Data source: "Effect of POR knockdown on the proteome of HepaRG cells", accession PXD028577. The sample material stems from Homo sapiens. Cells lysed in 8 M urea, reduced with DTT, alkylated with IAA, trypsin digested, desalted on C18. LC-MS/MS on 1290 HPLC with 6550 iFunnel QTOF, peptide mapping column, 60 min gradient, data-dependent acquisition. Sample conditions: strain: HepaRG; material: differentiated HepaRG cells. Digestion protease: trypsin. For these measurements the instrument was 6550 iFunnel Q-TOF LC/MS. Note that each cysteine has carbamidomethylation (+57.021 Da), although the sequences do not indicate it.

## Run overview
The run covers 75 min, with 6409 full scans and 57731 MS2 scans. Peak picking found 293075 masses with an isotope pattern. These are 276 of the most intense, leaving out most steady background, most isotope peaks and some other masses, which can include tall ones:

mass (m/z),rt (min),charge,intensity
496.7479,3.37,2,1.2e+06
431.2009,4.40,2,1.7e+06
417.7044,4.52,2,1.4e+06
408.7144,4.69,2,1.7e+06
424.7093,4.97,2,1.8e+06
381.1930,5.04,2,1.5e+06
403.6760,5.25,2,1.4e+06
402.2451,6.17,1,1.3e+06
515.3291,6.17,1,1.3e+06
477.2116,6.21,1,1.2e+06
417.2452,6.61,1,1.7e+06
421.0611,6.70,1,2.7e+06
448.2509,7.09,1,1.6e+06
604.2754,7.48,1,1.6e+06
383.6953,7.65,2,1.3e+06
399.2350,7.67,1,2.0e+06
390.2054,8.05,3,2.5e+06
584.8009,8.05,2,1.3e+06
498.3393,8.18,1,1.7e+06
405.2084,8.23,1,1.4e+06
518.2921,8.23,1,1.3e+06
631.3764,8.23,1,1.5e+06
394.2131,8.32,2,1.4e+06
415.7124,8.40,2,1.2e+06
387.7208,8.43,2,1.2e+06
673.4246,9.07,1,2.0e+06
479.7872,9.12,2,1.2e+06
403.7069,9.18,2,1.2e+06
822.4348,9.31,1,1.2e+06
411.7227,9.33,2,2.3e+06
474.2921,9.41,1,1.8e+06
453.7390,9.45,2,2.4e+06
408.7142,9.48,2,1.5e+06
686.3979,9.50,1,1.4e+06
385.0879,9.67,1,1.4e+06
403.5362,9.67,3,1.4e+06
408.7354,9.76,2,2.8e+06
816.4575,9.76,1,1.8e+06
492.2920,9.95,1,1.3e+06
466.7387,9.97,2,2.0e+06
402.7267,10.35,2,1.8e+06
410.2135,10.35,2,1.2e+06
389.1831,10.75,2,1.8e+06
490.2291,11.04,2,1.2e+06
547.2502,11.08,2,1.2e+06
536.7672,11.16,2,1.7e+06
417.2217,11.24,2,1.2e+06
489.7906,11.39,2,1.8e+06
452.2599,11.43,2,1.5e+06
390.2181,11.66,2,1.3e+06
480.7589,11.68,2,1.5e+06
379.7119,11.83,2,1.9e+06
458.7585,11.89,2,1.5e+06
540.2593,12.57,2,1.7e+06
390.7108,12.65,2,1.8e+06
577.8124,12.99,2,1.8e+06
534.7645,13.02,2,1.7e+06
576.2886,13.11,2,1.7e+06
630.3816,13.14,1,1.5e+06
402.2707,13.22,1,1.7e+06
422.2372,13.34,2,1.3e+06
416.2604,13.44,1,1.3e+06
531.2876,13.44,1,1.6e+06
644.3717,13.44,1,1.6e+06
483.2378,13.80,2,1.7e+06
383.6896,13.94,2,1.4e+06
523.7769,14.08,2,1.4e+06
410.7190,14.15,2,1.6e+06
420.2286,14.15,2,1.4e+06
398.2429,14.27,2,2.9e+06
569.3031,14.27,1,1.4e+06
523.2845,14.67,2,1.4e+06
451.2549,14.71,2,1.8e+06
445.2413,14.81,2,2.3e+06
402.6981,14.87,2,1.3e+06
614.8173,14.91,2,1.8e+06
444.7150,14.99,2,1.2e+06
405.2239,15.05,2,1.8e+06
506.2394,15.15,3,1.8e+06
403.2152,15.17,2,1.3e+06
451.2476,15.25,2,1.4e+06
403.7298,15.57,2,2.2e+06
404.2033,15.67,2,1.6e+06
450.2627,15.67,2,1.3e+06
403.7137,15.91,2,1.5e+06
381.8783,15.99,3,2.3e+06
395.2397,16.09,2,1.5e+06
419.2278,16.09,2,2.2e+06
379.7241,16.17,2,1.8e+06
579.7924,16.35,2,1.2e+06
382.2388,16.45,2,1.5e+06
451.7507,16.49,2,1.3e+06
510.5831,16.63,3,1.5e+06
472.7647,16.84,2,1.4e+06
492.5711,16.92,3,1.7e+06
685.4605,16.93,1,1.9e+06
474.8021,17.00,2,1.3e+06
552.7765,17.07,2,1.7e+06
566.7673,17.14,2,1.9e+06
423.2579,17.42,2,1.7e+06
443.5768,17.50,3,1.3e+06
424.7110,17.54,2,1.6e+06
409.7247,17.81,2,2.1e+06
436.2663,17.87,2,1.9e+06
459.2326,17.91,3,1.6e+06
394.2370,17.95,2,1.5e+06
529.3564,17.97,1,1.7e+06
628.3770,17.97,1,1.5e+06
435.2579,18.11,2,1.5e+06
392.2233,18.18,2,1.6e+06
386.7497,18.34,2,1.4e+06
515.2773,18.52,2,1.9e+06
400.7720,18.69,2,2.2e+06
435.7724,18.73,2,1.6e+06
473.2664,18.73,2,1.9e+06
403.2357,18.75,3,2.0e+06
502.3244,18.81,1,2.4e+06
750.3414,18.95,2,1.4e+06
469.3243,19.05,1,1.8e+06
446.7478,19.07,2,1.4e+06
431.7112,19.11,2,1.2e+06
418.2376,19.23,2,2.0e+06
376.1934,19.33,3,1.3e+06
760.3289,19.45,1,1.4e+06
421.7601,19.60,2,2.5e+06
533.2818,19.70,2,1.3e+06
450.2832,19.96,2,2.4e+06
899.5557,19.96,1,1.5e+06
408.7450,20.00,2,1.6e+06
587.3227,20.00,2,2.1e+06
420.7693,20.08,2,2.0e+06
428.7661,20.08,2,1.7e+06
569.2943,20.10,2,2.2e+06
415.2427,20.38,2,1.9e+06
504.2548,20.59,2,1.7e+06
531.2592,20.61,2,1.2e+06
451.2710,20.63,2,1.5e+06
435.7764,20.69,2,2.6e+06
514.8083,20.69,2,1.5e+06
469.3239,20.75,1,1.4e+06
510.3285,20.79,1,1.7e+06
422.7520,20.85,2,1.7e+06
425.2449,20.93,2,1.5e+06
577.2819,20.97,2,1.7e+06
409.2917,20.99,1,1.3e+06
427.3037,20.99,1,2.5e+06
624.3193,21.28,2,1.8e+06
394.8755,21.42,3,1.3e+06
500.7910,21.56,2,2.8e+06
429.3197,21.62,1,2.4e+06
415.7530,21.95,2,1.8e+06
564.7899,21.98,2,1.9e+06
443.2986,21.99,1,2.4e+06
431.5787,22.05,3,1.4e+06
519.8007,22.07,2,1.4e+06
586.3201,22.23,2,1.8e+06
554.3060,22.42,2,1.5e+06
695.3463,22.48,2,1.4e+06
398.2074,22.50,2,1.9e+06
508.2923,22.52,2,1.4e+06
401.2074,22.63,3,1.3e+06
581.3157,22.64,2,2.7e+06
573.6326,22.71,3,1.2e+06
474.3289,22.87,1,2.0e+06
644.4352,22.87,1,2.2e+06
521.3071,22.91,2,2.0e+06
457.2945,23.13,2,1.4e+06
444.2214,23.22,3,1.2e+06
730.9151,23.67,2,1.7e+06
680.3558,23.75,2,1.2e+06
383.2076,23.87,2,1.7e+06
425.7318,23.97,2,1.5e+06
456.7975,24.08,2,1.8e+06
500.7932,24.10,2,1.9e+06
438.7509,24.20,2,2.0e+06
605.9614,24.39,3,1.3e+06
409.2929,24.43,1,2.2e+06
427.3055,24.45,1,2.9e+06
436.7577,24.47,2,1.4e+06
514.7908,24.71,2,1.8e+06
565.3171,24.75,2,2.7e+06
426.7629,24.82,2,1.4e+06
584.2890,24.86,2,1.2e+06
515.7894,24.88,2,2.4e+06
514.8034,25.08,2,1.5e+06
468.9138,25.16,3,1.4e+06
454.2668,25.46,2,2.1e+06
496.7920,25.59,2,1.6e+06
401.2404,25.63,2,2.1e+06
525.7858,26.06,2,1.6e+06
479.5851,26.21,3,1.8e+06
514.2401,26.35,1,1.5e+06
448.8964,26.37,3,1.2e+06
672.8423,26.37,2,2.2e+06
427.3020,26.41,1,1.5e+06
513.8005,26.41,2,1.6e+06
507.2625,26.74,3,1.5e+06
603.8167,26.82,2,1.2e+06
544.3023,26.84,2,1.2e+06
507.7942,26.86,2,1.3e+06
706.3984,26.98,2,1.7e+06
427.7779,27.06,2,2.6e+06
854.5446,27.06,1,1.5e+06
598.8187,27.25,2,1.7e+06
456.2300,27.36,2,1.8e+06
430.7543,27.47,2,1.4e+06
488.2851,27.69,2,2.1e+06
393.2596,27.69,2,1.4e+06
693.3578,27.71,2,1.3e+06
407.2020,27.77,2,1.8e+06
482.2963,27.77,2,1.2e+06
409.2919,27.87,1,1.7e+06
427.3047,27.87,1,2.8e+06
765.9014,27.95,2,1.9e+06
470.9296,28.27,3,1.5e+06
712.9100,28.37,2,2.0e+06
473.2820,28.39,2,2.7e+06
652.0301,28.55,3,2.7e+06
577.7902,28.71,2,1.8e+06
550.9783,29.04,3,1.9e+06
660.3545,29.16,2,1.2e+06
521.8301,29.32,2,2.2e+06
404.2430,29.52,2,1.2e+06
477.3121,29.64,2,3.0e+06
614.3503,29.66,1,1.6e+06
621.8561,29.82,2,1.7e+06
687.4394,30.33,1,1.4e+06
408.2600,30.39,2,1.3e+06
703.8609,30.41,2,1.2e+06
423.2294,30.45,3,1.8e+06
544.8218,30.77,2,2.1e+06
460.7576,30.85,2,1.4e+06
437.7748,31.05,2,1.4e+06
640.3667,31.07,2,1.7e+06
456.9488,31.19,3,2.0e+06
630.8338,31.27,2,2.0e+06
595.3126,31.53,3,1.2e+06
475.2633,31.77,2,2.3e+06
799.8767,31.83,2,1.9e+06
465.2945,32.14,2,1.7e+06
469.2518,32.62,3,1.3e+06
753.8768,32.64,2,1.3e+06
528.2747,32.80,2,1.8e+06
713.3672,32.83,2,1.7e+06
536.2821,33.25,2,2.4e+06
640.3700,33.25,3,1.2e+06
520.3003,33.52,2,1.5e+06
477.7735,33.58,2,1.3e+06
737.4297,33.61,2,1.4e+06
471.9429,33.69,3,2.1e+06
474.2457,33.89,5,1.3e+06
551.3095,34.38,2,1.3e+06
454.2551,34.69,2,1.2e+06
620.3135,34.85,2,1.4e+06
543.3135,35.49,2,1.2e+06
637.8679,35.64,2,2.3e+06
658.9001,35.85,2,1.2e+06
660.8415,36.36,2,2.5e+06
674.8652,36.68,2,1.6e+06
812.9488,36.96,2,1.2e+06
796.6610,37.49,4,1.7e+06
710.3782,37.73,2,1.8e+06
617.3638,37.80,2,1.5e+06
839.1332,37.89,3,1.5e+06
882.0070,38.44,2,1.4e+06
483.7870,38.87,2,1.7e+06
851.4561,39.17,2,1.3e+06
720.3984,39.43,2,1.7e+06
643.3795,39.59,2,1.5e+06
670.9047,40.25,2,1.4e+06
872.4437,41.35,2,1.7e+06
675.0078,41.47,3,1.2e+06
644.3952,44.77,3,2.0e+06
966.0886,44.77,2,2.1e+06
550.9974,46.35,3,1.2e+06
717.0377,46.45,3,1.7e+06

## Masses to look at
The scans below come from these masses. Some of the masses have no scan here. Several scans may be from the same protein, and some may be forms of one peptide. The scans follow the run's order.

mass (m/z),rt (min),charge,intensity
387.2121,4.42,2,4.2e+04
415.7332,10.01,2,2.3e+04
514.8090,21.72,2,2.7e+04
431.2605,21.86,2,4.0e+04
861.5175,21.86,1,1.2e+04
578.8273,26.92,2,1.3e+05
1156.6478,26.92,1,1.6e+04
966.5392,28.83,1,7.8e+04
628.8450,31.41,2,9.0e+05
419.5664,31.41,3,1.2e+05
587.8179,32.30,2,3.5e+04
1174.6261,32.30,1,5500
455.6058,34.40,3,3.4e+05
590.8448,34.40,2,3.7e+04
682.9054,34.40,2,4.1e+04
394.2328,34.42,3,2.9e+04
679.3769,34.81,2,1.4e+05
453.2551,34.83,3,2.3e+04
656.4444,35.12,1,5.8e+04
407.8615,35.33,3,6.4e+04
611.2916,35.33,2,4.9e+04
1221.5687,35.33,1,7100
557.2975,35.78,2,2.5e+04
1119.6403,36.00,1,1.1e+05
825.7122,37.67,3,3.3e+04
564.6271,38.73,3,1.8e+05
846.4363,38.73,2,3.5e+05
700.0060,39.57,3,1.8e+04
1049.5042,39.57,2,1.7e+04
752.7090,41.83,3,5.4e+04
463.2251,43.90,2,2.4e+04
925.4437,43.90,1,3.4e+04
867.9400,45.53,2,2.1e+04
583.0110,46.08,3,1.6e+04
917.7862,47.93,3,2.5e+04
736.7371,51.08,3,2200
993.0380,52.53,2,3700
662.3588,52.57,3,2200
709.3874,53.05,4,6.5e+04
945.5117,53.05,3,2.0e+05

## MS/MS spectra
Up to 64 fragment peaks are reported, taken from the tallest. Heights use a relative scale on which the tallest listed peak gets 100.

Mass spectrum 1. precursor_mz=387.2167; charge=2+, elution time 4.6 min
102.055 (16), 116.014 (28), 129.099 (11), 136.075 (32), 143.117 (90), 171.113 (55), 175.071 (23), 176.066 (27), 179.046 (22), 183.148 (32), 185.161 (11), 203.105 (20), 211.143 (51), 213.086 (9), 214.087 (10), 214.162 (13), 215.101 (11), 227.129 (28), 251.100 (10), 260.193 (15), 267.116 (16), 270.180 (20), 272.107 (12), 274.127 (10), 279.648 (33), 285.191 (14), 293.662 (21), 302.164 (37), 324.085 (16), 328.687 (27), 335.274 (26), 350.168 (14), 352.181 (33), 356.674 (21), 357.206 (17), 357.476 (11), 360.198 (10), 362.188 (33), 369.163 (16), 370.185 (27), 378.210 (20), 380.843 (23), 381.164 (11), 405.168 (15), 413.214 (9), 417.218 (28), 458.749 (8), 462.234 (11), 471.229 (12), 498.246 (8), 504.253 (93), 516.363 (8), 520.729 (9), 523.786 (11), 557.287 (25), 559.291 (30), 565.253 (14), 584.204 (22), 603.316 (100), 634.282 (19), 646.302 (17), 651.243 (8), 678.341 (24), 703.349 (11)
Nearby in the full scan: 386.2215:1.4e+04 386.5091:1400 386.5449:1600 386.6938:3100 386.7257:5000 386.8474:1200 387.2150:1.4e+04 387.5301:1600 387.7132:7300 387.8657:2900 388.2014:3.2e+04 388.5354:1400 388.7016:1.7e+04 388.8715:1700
Putative peptide: AVVSGNAR (high, 90%)
From: Nucleolar protein 11 (NOL11, Q9H8H0)
Annotated peaks:
143.117 a(2)
171.113 b(2)
270.180 b(3)
302.164 y(6)++
357.206 b(4)
360.198 y(3)
378.210 parent-H2O++
417.218 y(4)
504.253 y(5)
603.316 y(6)

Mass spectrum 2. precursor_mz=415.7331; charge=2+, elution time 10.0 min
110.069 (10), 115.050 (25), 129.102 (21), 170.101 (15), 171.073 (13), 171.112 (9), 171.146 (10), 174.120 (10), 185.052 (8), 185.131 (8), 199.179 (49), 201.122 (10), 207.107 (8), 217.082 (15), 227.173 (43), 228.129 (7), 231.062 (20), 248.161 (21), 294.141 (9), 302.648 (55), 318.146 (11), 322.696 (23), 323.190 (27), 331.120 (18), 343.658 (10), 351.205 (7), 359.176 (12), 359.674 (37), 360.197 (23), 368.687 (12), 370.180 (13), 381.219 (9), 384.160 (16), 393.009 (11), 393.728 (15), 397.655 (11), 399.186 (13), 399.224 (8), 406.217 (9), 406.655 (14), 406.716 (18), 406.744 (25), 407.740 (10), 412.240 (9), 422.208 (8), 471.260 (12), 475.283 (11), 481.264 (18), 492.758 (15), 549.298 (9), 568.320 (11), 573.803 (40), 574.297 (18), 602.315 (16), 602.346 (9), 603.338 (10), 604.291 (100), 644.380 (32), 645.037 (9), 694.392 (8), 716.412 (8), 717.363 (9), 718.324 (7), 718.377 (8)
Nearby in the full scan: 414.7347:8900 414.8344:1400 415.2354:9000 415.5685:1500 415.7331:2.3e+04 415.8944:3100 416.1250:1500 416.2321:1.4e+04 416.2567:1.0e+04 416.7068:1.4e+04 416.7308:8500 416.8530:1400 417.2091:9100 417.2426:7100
Putative peptide: NLSRNAR (high, 85%); else another sequence or form (very low, 15%)
From: Plakophilin-3 (PKP3, Q9Y446)
Annotated peaks:
360.197 y(3)
471.260 b(4)
603.338 y(5)
716.412 y(6)

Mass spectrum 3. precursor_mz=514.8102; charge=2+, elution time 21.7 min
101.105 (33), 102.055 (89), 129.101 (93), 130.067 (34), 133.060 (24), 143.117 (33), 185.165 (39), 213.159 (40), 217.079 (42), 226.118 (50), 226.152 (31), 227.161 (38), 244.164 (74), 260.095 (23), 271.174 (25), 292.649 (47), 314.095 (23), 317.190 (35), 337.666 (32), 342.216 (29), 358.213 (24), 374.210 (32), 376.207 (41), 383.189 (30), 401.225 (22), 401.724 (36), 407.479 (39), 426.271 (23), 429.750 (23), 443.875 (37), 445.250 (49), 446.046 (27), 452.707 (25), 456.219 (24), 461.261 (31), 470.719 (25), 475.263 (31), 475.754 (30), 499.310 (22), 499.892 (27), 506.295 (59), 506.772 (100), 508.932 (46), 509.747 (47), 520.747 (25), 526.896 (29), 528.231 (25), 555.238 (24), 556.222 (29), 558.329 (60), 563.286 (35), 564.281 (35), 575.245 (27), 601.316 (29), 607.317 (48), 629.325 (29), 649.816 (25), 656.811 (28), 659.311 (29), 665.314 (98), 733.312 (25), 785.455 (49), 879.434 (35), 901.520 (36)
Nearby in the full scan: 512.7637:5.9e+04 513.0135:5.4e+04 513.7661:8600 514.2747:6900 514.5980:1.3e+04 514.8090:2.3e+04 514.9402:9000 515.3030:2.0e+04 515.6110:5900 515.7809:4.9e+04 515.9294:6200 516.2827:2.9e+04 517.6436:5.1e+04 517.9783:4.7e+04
Putative peptide: unassigned

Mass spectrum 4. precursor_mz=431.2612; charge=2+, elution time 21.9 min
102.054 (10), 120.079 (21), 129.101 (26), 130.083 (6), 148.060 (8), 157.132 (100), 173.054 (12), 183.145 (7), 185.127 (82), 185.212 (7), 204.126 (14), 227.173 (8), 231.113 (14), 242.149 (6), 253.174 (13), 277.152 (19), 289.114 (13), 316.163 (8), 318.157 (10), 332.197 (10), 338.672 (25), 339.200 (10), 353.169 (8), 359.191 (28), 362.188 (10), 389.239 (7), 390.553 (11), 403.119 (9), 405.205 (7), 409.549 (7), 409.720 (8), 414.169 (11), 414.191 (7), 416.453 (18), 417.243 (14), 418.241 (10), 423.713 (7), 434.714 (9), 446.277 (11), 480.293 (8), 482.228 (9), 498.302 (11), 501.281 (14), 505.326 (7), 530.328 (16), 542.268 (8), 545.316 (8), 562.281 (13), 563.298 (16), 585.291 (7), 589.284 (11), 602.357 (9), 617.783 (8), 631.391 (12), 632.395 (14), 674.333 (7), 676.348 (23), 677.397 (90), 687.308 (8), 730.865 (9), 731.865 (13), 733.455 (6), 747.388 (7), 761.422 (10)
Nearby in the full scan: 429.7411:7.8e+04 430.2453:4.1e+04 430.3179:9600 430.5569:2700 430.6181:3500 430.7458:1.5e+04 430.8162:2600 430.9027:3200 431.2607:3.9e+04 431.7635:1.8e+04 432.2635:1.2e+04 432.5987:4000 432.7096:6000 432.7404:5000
Putative peptide: AIFLAAQK (high, 90%)
From: Large ribosomal subunit protein uL11m (MRPL11, Q9Y3B7)
Annotated peaks:
120.079 Imm-F
129.101 y(1)-H2O
157.132 a(2)
185.127 b(2)
332.197 b(3)
339.200 y(6)++
417.243 y(4)
498.302 b(5)-H2O
530.328 y(5)
677.397 y(6)

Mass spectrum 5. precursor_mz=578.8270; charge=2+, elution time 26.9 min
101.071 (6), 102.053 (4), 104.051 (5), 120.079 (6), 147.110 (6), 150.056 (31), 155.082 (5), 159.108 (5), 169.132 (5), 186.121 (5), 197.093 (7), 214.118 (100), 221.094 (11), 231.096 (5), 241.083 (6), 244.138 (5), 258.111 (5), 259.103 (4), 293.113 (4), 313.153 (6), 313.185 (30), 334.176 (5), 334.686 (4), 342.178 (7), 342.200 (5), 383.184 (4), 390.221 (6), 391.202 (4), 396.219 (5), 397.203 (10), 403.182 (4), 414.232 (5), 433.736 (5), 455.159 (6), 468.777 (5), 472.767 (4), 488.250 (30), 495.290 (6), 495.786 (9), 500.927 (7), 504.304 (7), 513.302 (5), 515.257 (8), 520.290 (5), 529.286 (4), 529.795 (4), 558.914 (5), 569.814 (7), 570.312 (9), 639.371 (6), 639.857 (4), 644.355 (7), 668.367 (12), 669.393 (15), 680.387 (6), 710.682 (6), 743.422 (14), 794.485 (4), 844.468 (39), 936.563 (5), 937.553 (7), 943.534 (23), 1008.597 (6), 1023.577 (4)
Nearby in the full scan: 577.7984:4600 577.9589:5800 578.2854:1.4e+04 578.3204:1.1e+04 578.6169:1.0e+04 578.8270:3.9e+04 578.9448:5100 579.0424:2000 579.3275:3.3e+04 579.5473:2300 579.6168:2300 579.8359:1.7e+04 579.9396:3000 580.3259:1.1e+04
Putative peptide: VNVTVRPGLAM (very high, 99%)
From: D-dopachrome decarboxylase (DDT, P30046) (or a close relative)
Annotated peaks:
104.051 Imm-M
150.056 y(1)
155.082 PG internal
186.121 a(2)
197.093 b(2)-NH3
214.118 b(2)
221.094 y(2)
313.185 b(3)
334.176 y(3)
391.202 y(4)
396.219 b(4)-H2O
397.203 b(4)-NH3
414.232 b(4)
468.777 b(9)++
488.250 y(5)
495.290 b(5)-H2O
495.786 b(10)-NH3++
504.304 b(10)++
513.302 b(5)
520.290 y(10)-H2O++
529.286 y(10)++
569.814 parent-H2O++
570.312 parent-NH3++
644.355 y(6)
669.393 b(6)
743.422 y(7)
844.468 y(8)
936.563 b(9)
943.534 y(9)

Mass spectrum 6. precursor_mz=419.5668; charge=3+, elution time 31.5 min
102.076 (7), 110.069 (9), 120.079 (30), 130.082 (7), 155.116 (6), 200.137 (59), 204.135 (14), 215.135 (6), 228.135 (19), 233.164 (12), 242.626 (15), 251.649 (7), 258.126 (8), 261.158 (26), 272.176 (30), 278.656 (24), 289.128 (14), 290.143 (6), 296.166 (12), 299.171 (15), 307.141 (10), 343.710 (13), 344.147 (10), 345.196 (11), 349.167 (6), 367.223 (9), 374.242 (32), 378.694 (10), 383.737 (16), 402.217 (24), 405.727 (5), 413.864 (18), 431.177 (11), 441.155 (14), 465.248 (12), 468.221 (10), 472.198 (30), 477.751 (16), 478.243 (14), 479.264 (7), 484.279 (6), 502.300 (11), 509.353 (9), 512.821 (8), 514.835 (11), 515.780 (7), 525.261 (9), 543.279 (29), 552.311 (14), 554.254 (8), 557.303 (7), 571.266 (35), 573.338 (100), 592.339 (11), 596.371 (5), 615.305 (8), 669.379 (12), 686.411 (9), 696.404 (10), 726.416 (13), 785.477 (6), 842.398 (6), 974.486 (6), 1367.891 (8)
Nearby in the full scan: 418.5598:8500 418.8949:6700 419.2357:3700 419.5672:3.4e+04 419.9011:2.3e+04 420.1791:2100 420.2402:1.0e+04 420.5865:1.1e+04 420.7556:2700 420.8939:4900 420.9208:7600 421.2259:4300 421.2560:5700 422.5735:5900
Putative peptide: NIEDVIAQGIGK (very high, 99%)
From: Large ribosomal subunit protein P2 (RPLP2, P05387)
Annotated peaks:
200.137 a(2)
204.135 y(2)
228.135 b(2)
251.649 y(5)++
278.656 y(6)-NH3++
299.171 QGI internal
343.710 y(7)++
374.242 y(4)
472.198 b(4)
502.300 y(5)
554.254 b(5)-NH3
571.266 b(5)
573.338 y(6)
669.379 y(7)-NH3
686.411 y(7)
785.477 y(8)

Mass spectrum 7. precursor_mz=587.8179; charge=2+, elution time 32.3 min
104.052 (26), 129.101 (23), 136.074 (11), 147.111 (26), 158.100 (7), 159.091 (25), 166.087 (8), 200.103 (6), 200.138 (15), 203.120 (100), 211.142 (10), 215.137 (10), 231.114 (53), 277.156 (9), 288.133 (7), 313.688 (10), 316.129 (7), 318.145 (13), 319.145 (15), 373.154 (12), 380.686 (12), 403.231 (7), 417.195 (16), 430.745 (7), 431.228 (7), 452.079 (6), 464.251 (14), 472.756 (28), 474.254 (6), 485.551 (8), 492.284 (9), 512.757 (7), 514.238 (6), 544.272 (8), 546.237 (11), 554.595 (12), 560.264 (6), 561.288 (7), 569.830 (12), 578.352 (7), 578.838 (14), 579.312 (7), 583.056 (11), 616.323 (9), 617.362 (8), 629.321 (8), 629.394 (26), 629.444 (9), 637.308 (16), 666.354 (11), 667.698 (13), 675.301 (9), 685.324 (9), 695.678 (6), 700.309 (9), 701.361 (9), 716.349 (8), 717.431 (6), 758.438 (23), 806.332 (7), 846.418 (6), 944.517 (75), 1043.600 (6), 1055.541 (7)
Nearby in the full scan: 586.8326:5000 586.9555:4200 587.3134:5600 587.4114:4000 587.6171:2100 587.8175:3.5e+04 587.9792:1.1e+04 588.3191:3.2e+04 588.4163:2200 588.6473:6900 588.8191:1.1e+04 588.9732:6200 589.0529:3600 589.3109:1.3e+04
Putative peptide: MVWEGLNVVK (very high, 99%)
From: Nucleoside diphosphate kinase B (NME2, P22392) (or a close relative)
Annotated peaks:
104.052 Imm-M
129.101 y(1)-H2O
147.111 y(1)
159.091 Imm-W
203.120 a(2)
231.114 b(2)
288.133 WE-CO internal
316.129 WE internal
417.195 b(3)
464.251 y(8)-NH3++
472.756 y(8)++
546.237 b(4)
579.312 parent-NH3++
629.394 y(6)
716.349 b(6)
758.438 y(7)
944.517 y(8)
1043.600 y(9)

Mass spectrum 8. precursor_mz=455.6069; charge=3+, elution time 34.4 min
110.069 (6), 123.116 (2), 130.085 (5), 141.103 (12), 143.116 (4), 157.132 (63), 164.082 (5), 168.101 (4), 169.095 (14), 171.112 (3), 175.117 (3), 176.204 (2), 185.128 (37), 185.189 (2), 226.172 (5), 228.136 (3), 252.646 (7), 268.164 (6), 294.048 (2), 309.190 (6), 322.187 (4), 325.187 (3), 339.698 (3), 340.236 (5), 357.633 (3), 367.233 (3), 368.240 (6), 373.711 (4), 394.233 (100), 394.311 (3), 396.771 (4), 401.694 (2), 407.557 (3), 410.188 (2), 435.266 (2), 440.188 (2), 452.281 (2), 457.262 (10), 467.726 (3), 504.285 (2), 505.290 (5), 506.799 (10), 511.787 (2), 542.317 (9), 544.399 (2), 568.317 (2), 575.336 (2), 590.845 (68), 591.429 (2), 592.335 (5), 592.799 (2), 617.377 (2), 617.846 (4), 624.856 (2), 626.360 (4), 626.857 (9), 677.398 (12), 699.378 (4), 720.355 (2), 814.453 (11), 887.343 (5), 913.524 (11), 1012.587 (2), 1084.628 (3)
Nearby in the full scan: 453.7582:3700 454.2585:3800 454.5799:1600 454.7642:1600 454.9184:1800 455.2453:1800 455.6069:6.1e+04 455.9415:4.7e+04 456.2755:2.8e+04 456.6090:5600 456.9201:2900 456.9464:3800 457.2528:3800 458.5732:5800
Putative peptide: IAPAVVHIELFR (very high, 99%)
From: Serine protease HTRA1 (HTRA1, Q92743)
Annotated peaks:
110.069 Imm-H
141.103 AP-CO internal
143.116 AV-CO internal
157.132 a(2)
169.095 AP internal
171.112 AV internal
175.117 y(1)
185.128 b(2)
268.164 PAV internal
322.187 y(2)
367.233 PAVV internal
394.233 y(10)+++
435.266 y(3)
452.281 b(5)
457.262 y(7)++
506.799 y(8)++
542.317 y(9)++
590.845 y(10)++
617.377 PAVVHI internal
617.846 y(11)-NH3++
626.360 y(11)++
677.398 y(5)
814.453 y(6)
913.524 y(7)
1012.587 y(8)

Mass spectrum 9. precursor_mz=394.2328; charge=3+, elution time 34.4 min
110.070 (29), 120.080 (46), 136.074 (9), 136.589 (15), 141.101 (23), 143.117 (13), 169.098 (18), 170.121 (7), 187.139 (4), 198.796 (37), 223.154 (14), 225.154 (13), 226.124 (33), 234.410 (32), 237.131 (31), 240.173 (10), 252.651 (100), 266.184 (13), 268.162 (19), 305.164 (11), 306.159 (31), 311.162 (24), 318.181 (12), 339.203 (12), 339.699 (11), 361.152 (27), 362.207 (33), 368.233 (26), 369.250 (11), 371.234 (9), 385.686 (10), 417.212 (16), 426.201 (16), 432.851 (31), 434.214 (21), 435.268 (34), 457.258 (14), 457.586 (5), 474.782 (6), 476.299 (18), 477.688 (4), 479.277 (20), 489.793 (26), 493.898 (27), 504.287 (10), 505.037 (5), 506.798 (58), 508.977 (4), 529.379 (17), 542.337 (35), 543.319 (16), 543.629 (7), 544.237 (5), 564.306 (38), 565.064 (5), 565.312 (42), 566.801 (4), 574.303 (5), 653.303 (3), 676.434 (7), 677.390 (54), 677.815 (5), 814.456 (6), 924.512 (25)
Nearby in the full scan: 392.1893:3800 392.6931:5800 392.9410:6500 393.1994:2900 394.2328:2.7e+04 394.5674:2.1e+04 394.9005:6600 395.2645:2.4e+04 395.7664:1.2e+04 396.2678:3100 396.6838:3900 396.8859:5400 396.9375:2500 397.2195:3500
Compared with scan 8, this peptide measures about 184.12 Da lighter. The two peak together, so the shorter may have broken off the longer in the ion source. Recurring here: scan 8's y(3), y(5), y(6), y(7)++ and y(8)++. Moved by the same mass: that scan's b(5) to 268.162 (b(3) here).
Putative peptide: PAVVHIELFR (very high, 99%)
From: Serine protease HTRA1 (HTRA1, Q92743)
Annotated peaks:
110.070 Imm-H
120.080 Imm-F
141.101 a(2)
169.098 b(2)
240.173 a(3)
252.651 b(5)++
268.162 b(3)
305.164 y(2)-NH3
339.203 y(5)++
435.268 y(3)
457.258 y(7)++
504.287 b(5)
506.798 y(8)++
564.306 y(4)
677.390 y(5)
814.456 y(6)

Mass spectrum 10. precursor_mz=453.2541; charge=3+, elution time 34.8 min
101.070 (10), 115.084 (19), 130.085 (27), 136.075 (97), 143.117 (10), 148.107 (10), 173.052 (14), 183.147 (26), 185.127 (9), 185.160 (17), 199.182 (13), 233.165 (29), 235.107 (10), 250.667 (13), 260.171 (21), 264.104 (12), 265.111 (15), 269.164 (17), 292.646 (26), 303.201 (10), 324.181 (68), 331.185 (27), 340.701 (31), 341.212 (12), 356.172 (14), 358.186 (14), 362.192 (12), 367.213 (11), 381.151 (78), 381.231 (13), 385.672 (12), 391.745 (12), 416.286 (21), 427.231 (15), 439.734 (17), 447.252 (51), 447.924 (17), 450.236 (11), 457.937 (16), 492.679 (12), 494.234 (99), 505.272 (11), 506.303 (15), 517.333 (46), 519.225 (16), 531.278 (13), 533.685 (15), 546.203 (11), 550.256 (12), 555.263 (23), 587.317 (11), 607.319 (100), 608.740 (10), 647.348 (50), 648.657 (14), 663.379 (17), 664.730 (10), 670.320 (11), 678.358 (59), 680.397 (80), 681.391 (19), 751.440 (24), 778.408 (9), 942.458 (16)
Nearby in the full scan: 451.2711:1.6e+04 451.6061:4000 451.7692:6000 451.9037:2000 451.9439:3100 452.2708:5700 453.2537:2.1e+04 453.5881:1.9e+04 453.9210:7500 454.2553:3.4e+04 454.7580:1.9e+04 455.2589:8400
Putative peptide: (carb)-EHALLAYTLGVK (high, 85%); else another sequence or form (very low, 15%)
From: Elongation factor 1-alpha 1 (EEF1A1, P68104) (or a close relative)
Annotated peaks:
130.085 y(1)-NH3
136.075 Imm-Y
173.052 b(1)
185.127 AL internal
235.107 AY internal
303.201 y(3)
340.701 y(6)++
367.213 y(7)-H2O++
381.151 b(3)
416.286 y(4)
447.252 parent-H2O+++
494.234 b(4)
517.333 y(5)
607.319 b(5)
678.358 b(6)
680.397 y(6)
751.440 y(7)
942.458 b(8)

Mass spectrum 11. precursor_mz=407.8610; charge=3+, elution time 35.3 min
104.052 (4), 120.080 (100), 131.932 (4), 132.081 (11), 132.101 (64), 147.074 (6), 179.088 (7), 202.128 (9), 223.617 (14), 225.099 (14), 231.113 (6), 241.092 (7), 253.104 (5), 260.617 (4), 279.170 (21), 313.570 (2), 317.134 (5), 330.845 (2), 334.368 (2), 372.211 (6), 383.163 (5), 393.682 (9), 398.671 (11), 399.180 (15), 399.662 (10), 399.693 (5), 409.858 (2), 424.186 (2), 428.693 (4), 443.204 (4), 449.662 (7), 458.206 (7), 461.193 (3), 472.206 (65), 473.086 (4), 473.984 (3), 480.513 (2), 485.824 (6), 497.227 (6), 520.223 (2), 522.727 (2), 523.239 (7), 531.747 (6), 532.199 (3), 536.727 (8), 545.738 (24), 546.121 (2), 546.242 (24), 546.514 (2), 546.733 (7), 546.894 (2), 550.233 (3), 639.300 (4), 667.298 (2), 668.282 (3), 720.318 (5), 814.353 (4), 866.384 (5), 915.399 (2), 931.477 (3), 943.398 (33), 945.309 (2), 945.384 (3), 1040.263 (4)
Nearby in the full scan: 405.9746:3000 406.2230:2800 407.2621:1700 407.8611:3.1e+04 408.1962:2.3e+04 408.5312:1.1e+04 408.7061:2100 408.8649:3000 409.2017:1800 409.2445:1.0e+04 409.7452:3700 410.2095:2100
Putative peptide: SHSAHFFEFL (very high, 99%)
From: D-dopachrome decarboxylase (DDT, P30046) (or a close relative)
Annotated peaks:
120.080 Imm-F
132.101 y(1)
225.099 b(2)
260.617 b(5)++
279.170 y(2)
383.163 b(4)
424.186 FFE internal
443.204 SAHF internal
472.206 b(8)++
520.223 b(5)
536.727 b(9)-H2O++
545.738 b(9)++
546.242 b(9)++ 13C
639.300 a(6)
667.298 b(6)
814.353 b(7)
943.398 b(8)

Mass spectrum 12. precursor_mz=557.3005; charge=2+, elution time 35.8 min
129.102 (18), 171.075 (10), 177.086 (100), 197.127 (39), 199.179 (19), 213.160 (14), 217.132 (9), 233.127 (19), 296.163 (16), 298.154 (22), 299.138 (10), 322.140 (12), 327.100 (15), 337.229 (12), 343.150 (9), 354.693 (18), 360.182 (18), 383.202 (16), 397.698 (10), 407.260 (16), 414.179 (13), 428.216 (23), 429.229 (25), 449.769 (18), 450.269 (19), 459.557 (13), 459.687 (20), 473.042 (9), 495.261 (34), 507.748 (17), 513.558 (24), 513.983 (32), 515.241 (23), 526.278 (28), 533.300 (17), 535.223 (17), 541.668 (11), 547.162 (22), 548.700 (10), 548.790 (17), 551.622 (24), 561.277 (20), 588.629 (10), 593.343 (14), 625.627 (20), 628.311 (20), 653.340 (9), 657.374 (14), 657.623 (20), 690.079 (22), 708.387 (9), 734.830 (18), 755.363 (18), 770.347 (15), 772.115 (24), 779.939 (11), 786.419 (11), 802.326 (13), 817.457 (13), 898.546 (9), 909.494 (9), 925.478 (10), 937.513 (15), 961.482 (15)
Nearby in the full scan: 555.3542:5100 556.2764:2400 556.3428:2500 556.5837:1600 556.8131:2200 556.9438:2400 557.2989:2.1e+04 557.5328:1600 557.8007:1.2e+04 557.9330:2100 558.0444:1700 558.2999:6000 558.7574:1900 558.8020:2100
Putative peptide: VPIPWVSGTSA (low, 55%); else another sequence or form (low, 45%)
From: Tripeptidyl-peptidase 1 (TPP1, O14773), if the peptide is right
Annotated peaks:
177.086 y(2)
197.127 b(2)
407.260 b(4)
548.790 parent-NH3++
593.343 b(5)
937.513 b(9)

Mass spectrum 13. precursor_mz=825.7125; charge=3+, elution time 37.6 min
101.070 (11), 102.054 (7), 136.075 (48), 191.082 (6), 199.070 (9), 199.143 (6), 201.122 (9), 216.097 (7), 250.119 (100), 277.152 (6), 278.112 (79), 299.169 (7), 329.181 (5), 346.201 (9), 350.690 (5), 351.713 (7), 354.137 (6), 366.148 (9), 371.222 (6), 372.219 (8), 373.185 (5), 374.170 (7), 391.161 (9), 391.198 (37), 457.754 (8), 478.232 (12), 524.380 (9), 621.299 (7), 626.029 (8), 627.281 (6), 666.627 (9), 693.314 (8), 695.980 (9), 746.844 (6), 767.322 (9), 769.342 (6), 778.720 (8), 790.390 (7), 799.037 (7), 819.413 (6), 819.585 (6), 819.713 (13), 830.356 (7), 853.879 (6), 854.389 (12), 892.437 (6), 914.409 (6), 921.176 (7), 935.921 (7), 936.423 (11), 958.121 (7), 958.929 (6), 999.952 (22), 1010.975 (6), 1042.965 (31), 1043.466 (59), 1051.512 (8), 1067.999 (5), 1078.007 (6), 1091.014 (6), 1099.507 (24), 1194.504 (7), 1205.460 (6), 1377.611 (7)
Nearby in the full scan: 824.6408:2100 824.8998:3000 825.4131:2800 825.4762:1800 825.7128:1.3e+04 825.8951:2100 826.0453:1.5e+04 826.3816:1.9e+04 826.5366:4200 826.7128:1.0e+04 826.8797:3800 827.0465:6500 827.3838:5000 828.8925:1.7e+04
Putative peptide: NYISQYSEIAIQM(ox)M(ox)MHMQPK (very low, 20%); else NYISQYSEIAIQM(ox)MMHM(ox)QPK (very low, 20%); else NYISQYSEIAIQM(ox)MM(ox)HMQPK (very low, 15%); else NYISQYSEIAIQMM(ox)MHM(ox)QPK (very low, 15%); else another sequence or form (very low, 30%)
From: Prosaposin (PSAP, P07602), if the peptide is right
Annotated peaks (best match):
101.070 Imm-Q
102.054 Imm-E
136.075 Imm-Y
201.122 IS internal
216.097 SQ internal
250.119 a(2)
277.152 YI internal
278.112 b(2)
329.181 ISQ internal
372.219 y(3)
373.185 b(3)-H2O
374.170 b(3)-NH3
391.198 b(3)
478.232 b(4)
769.342 b(6)
819.713 parent-H2O+++
853.879 y(14)++
1042.965 y(17)++
1043.466 b(17)-H2O++
1091.014 y(18)-NH3++
1099.507 y(18)++
1377.611 y(11)

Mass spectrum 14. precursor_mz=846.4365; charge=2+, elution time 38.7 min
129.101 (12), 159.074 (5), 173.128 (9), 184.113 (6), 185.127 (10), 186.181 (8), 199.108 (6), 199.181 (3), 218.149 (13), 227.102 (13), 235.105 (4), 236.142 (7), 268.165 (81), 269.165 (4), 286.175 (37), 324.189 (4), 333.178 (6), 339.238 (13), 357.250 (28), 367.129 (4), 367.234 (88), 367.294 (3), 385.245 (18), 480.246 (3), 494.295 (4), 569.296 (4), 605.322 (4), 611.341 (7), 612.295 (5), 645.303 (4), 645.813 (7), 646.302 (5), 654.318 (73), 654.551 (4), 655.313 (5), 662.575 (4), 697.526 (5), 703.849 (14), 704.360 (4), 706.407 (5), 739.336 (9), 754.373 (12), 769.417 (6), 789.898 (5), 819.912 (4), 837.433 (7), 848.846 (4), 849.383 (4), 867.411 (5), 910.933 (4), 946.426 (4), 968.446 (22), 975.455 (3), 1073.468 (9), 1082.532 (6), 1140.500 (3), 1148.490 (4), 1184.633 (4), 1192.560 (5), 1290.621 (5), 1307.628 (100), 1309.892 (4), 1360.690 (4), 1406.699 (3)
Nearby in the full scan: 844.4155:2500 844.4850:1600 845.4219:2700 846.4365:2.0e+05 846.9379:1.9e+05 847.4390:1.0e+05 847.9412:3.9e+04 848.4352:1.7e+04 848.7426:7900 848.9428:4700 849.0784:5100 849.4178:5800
Putative peptide: ALTVPELTQQMFDAK (very high, 99%)
From: Tubulin beta-4B chain (TUBB4B, P68371) (or a close relative)
Annotated peaks:
129.101 y(1)-H2O
185.127 b(2)
199.108 PE-CO internal
218.149 y(2)
227.102 PE internal
268.165 b(3)-H2O
286.175 b(3)
333.178 y(3)
357.250 a(4)
367.234 b(4)-H2O
385.245 b(4)
480.246 y(4)
569.296 PELTQ internal
611.341 b(6)
645.303 y(11)-H2O++
645.813 y(11)-NH3++
654.318 y(11)++
703.849 y(12)++
706.407 b(7)-H2O
739.336 y(6)
754.373 y(13)++
837.433 parent-H2O++
849.383 y(7)-H2O
867.411 y(7)
968.446 y(8)
1192.560 y(10)-H2O
1290.621 y(11)-NH3
1307.628 y(11)
1406.699 y(12)

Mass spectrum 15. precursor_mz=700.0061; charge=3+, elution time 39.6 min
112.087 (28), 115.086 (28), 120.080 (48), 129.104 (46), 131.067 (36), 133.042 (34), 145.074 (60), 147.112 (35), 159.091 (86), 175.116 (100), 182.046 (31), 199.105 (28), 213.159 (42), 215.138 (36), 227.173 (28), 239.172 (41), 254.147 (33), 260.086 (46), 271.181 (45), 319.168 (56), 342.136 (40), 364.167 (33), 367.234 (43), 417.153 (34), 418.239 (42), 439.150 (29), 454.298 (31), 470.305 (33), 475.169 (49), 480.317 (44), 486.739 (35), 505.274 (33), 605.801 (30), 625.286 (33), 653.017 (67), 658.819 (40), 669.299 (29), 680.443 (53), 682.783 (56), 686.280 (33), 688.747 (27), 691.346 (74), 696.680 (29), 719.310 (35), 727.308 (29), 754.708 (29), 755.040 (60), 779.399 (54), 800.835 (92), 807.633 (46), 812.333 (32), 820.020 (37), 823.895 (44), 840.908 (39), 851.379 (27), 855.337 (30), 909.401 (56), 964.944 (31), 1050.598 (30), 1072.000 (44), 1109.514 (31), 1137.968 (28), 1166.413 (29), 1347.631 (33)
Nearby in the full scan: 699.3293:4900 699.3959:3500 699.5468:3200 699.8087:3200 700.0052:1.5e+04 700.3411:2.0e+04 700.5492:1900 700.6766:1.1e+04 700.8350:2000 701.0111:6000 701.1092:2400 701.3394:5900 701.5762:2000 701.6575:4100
Putative peptide: GLTLLFASGDSGAGCWSVSGR (high, 90%)
From: Tripeptidyl-peptidase 1 (TPP1, O14773)
Annotated peaks:
112.087 Imm-R-NH3
120.080 Imm-F
133.042 Imm-C(cam)
159.091 Imm-W
175.116 y(1)
254.147 b(3)-H2O
260.086 SGD internal
319.168 y(3)
367.234 b(4)-H2O
418.239 y(4)
475.169 AGCW internal
480.317 b(5)-H2O
505.274 y(5)
682.783 y(14)-H2O++
691.346 y(6)
727.308 y(15)++
800.835 y(16)++
851.379 y(7)

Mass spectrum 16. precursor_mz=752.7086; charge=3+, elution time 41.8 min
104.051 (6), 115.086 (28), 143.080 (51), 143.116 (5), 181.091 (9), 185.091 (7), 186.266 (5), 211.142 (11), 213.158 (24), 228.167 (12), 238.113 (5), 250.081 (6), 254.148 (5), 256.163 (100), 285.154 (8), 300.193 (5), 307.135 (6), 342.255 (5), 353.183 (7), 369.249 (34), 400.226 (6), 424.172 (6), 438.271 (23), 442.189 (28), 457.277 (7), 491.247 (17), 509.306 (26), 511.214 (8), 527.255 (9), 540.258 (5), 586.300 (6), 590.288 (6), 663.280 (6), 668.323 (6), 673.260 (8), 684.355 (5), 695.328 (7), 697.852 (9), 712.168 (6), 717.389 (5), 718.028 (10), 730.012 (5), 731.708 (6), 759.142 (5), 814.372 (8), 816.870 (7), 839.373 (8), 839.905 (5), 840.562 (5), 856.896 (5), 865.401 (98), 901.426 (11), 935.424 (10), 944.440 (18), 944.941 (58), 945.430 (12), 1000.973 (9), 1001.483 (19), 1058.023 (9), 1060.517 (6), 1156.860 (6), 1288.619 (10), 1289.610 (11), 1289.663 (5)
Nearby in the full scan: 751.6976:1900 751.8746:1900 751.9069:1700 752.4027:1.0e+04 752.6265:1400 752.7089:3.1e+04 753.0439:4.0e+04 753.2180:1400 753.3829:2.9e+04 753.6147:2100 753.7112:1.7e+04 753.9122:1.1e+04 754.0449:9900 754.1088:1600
Putative peptide: AALYVGDLDPDVTEDMLYKK (low, 60%); else another sequence or form (low, 40%)
From: Polyadenylate-binding protein 5 (PABPC5, Q96DU9), if the peptide is right
Annotated peaks:
104.051 Imm-M
115.086 a(2)
143.080 b(2)
228.167 a(3)
256.163 b(3)
438.271 y(3)
1000.973 y(17)++
1001.483 y(17)++ 13C

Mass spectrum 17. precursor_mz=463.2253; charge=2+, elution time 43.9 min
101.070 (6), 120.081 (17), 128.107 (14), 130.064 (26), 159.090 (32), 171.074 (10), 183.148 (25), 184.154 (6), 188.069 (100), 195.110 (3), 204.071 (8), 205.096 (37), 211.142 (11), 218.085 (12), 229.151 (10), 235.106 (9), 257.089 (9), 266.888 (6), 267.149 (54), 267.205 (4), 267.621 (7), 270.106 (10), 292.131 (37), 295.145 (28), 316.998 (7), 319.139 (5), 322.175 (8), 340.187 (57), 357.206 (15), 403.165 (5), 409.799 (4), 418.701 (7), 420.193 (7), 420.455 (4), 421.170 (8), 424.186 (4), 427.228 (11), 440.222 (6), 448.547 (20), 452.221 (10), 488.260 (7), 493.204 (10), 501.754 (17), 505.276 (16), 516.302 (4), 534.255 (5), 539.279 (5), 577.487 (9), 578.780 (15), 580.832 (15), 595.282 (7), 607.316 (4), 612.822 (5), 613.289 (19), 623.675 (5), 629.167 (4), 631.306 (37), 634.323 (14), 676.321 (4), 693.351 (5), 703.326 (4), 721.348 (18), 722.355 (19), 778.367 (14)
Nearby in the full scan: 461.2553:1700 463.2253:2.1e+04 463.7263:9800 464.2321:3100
Putative peptide: FFPLESW (very high, 99%)
From: D-dopachrome decarboxylase (DDT, P30046)
Annotated peaks:
120.081 Imm-F
159.090 Imm-W
205.096 y(1)
267.149 a(2)
292.131 y(2)
295.145 b(2)
322.175 PLE-H2O internal
340.187 PLE internal
403.165 y(3)-H2O
421.170 y(3)
505.276 b(4)
534.255 y(4)
613.289 y(5)-H2O
631.306 y(5)
634.323 b(5)
721.348 b(6)
778.367 y(6)

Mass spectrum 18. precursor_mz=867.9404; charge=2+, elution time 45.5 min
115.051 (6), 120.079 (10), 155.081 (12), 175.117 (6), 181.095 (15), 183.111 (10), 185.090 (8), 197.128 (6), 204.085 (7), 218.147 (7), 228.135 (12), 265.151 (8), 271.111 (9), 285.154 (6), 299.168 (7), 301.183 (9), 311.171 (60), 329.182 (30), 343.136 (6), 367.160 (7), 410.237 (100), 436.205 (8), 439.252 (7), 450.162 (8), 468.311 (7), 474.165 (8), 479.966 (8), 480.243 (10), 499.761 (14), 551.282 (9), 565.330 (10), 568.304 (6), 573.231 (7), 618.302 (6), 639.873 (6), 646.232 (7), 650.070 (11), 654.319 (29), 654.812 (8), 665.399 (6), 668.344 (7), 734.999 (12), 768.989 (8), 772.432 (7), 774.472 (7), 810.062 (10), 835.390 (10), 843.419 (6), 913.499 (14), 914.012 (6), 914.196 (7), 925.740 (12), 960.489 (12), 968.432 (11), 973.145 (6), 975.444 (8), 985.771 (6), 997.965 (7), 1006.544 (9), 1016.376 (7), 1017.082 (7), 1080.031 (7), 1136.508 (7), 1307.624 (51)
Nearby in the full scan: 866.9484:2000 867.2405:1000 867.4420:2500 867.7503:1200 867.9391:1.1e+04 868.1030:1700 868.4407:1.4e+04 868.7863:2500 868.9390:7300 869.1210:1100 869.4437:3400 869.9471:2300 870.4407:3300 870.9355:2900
Against scan 14, the neutral mass is about 43.01 Da heavier. Recurring here: that scan's y(2), y(4), y(8), y(11) and y(11)++. Shifted by that mass: scan 14's b(2) to 228.135, b(3) to 329.182.
Putative peptide: (carb)-ALTVPELTQQMFDAK (high, 85%); else another sequence or form (very low, 15%)
From: Tubulin beta-4B chain (TUBB4B, P68371) (or a close relative)
Annotated peaks:
115.051 b(1)
120.079 Imm-F
197.128 VP internal
218.147 y(2)
228.135 b(2)
301.183 a(3)
311.171 b(3)-H2O
329.182 b(3)
410.237 b(4)-H2O
439.252 VPEL internal
480.243 y(4)
654.319 y(11)++
968.432 y(8)
1307.624 y(11)

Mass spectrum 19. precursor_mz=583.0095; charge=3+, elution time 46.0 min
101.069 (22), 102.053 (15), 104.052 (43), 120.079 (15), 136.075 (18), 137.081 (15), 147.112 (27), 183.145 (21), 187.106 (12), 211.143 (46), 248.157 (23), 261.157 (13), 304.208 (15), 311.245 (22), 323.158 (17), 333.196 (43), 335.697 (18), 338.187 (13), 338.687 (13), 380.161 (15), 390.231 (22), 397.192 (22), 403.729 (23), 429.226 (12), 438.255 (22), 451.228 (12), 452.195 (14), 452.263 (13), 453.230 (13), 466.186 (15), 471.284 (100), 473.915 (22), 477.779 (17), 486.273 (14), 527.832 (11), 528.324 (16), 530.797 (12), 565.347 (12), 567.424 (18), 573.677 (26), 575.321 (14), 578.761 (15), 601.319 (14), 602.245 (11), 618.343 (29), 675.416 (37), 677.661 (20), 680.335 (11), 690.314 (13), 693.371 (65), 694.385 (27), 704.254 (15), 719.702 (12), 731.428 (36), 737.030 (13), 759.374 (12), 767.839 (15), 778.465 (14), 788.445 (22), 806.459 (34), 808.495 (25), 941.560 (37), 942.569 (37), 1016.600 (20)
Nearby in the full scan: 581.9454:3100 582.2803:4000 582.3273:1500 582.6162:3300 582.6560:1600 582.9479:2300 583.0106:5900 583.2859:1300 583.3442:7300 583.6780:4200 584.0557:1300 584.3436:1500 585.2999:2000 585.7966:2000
Putative peptide: MPLHTIIPLLQELTK (very high, 99%)
From: WD repeat-containing protein 43 (WDR43, Q15061)
Annotated peaks:
101.069 Imm-Q
104.052 Imm-M
147.112 y(1)
248.157 y(2)
338.187 b(6)-H2O++
403.729 b(7)++
452.263 b(8)++
471.284 y(8)++
527.832 y(9)++
565.347 b(10)++
601.319 y(5)-NH3
618.343 y(5)
675.416 PLHTII internal
693.371 b(6)
731.428 y(6)
778.465 a(7)
788.445 b(7)-H2O
806.459 b(7)
808.495 y(14)++
941.560 y(8)
942.569 y(8) 13C
1016.600 b(9)

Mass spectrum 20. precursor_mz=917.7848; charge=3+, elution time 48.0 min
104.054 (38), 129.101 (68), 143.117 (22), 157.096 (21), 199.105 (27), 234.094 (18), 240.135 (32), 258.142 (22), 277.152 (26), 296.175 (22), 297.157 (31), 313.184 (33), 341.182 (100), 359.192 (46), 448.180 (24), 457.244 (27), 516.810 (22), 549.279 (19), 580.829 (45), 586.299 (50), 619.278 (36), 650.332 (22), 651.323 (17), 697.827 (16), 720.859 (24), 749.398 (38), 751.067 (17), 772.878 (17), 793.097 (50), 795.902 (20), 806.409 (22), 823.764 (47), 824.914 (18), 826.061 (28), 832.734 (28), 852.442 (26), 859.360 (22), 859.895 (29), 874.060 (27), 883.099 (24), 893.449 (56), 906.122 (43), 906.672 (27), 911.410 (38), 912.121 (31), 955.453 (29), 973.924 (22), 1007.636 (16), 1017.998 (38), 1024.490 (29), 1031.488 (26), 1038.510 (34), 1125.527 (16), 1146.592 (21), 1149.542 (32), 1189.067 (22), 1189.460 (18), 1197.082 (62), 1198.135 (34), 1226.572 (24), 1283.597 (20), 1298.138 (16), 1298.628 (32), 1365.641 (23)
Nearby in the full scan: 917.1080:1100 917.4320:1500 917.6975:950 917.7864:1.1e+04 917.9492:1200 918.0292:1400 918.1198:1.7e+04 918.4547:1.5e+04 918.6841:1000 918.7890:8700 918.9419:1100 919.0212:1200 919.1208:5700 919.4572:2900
Putative peptide: (carb)-LTTPTYGDLNHLVSATMSGVTTCLR (low, 40%); else another sequence or form (low, 60%)
From: Tubulin beta-4B chain (TUBB4B, P68371) (or a close relative), if the peptide is right
Annotated peaks:
104.054 Imm-M
129.101 a(1)
157.096 b(1)
240.135 b(2)-H2O
258.142 b(2)
341.182 b(3)-H2O
359.192 b(3)
549.279 y(4)
650.332 y(5)
749.398 y(6)
806.409 y(7)
893.449 y(8)
912.121 parent-NH3+++
1024.490 y(9)
1125.527 y(10)
1197.082 y(22)++
1283.597 y(12)
1298.138 y(24)++
1365.641 y(13)-NH3

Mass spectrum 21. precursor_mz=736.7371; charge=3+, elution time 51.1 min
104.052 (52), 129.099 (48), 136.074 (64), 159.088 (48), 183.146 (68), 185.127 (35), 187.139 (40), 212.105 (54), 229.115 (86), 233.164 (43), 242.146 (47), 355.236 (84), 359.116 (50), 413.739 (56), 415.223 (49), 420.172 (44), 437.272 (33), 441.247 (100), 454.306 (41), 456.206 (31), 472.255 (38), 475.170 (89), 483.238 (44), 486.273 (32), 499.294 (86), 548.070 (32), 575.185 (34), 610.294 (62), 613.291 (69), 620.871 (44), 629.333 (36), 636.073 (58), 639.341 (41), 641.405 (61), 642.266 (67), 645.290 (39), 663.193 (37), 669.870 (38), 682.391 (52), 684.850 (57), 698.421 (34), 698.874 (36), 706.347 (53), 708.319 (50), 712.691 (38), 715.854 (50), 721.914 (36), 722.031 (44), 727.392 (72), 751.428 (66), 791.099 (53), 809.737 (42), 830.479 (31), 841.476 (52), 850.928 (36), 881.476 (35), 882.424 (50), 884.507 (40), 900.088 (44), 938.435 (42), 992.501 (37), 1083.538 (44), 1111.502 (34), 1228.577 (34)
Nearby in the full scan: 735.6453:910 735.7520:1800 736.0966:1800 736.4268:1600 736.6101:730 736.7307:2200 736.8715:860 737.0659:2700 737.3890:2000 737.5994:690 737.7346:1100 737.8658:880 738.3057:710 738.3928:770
Putative peptide: VLLQMLQWLDSPGVEGGPLR (high, 90%)
From: Integrator complex subunit 1 (INTS1, Q8N201)
Annotated peaks:
104.052 Imm-M
159.088 Imm-W
437.272 b(4)-NH3
441.247 y(9)++
454.306 b(4)
499.294 y(5)
698.421 b(6)
727.392 y(7)
881.476 y(9)
1083.538 y(11)

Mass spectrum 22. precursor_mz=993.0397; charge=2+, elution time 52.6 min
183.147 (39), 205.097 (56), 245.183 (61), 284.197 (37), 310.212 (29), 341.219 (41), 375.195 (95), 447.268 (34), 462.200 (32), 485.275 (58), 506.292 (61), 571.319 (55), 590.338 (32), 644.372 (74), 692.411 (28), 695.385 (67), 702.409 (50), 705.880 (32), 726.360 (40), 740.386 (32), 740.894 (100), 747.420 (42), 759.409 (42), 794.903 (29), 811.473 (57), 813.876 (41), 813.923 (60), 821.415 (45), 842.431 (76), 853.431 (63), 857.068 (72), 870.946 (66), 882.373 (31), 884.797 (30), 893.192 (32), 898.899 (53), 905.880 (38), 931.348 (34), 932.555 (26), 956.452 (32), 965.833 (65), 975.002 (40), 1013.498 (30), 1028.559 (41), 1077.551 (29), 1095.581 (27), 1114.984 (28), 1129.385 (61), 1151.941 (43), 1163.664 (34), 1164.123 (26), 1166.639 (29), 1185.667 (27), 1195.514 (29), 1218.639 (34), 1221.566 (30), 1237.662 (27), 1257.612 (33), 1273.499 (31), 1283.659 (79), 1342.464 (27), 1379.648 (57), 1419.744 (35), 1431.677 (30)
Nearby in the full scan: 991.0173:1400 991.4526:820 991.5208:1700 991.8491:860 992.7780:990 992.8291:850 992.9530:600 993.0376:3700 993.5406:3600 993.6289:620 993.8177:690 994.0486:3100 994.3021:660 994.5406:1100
Putative peptide: VPIPWVSGTSASTPVFGGIL (high, 90%)
From: Tripeptidyl-peptidase 1 (TPP1, O14773)
Annotated peaks:
245.183 y(2)
284.197 y(3)-H2O
310.212 b(3)
341.219 y(4)-H2O
506.292 y(5)
692.411 b(6)
702.409 y(7)
1095.581 b(11)
1283.659 b(13)

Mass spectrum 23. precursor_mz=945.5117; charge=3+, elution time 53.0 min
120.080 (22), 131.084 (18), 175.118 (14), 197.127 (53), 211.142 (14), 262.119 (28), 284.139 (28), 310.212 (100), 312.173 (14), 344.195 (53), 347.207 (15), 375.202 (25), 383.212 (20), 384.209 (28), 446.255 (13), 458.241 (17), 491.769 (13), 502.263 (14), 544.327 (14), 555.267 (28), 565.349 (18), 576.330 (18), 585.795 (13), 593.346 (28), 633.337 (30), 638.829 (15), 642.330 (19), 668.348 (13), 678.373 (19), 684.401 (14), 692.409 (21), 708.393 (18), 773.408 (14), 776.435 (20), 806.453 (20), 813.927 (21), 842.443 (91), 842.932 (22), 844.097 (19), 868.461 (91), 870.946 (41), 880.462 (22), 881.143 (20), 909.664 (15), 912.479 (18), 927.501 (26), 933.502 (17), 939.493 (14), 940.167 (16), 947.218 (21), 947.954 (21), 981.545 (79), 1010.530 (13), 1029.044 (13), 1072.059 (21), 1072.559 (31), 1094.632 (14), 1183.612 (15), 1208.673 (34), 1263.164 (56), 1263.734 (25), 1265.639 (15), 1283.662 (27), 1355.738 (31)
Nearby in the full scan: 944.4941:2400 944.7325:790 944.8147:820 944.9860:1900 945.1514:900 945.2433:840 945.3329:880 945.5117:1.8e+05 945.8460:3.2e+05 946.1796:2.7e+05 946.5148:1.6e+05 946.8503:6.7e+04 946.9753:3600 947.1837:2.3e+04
Relative to scan 22, the neutral mass is about 849.45 Da heavier. Recurring here: scan 22's b(3), b(6) and b(13). Moved by the same mass: scan 22's y(2) to 1094.632 (y(9) here), y(5) to 1355.738 (y(12) here).
Putative peptide: VPIPWVSGTSASTPVFGGILSLINEHR (very high, 98%)
From: Tripeptidyl-peptidase 1 (TPP1, O14773)
Annotated peaks:
120.080 Imm-F
175.118 y(1)
197.127 b(2)
211.142 PI internal
262.119 FGG internal
284.139 PW internal
310.212 b(3)
312.173 y(2)
344.195 PVF internal
375.202 FGGI internal
458.241 PVFGG internal
555.267 y(4)
565.349 a(5)
576.330 y(10)++
593.346 b(5)
668.348 y(5)
678.373 y(12)++
692.409 b(6)
776.435 y(14)++
842.443 y(24)+++
868.461 y(7)
981.545 y(8)
1072.059 y(21)++
1072.559 y(21)++ 13C
1094.632 y(9)
1208.673 y(11)
1263.164 y(24)++
1265.639 b(13)-H2O
1283.662 b(13)
1355.738 y(12)

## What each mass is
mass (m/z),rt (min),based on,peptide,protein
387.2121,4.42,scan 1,AVVSGNAR,NOL11
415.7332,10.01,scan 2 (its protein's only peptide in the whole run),NLSRNAR,PKP3 (rests on one peptide)
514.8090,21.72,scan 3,unknown,-
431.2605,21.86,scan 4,AIFLAAQK,MRPL11
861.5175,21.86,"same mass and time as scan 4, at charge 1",AIFLAAQK,MRPL11
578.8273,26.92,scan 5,VNVTVRPGLAM,DDT (or a close relative)
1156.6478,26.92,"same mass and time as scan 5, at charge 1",VNVTVRPGLAM,DDT (or a close relative)
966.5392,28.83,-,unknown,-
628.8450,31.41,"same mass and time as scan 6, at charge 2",NIEDVIAQGIGK,RPLP2
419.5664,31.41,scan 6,NIEDVIAQGIGK,RPLP2
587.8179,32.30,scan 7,MVWEGLNVVK,NME2 (or a close relative)
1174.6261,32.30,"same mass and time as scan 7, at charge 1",MVWEGLNVVK,NME2 (or a close relative)
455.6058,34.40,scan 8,IAPAVVHIELFR,HTRA1
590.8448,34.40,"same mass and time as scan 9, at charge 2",PAVVHIELFR,HTRA1
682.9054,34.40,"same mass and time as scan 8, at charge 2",IAPAVVHIELFR,HTRA1
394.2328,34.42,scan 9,PAVVHIELFR,HTRA1
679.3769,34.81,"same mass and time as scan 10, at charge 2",(carb)-EHALLAYTLGVK,EEF1A1 (or a close relative)
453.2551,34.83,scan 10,(carb)-EHALLAYTLGVK,EEF1A1 (or a close relative)
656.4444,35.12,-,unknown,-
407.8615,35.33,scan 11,SHSAHFFEFL,DDT (or a close relative)
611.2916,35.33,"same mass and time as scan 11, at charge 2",SHSAHFFEFL,DDT (or a close relative)
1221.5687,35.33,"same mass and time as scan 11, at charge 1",SHSAHFFEFL,DDT (or a close relative)
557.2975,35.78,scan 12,VPIPWVSGTSA (uncertain),"TPP1, if the peptide is right"
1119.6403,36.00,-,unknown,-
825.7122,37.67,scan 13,NYISQYSEIAIQM(ox)M(ox)MHMQPK (only a guess),"PSAP, if the peptide is right"
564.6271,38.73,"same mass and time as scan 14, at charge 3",ALTVPELTQQMFDAK,TUBB4B (or a close relative)
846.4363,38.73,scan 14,ALTVPELTQQMFDAK,TUBB4B (or a close relative)
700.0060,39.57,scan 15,GLTLLFASGDSGAGCWSVSGR,TPP1
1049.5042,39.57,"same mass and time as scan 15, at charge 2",GLTLLFASGDSGAGCWSVSGR,TPP1
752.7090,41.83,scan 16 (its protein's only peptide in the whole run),AALYVGDLDPDVTEDMLYKK (uncertain),"PABPC5, if the peptide is right (rests on one peptide)"
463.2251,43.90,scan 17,FFPLESW,DDT
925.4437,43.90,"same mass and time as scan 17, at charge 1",FFPLESW,DDT
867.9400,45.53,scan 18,(carb)-ALTVPELTQQMFDAK,TUBB4B (or a close relative)
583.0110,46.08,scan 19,MPLHTIIPLLQELTK,WDR43
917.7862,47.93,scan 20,(carb)-LTTPTYGDLNHLVSATMSGVTTCLR (only a guess),"TUBB4B (or a close relative), if the peptide is right"
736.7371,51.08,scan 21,VLLQMLQWLDSPGVEGGPLR,INTS1
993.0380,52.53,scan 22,VPIPWVSGTSASTPVFGGIL,TPP1
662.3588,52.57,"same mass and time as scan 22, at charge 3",VPIPWVSGTSASTPVFGGIL,TPP1
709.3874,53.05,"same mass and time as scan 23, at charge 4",VPIPWVSGTSASTPVFGGILSLINEHR,TPP1
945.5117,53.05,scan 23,VPIPWVSGTSASTPVFGGILSLINEHR,TPP1

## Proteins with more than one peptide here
- Scans 5, 11 and 17: 3 peptides of D-dopachrome decarboxylase (DDT, P30046). These scans cover residues 38-48, 76-85 and 100-106 of its 118 residues. 2 of the peptides could also come from a close relative.
- Scans 8 and 9: 2 peptides of Serine protease HTRA1 (HTRA1, Q92743). These scans cover residues 179-190 of its 480 residues.
- Scans 15, 22 and 23: 3 peptides of Tripeptidyl-peptidase 1 (TPP1, O14773). These scans cover residues 351-371 and 466-492 of its 563 residues. Scan 12 may belong here too.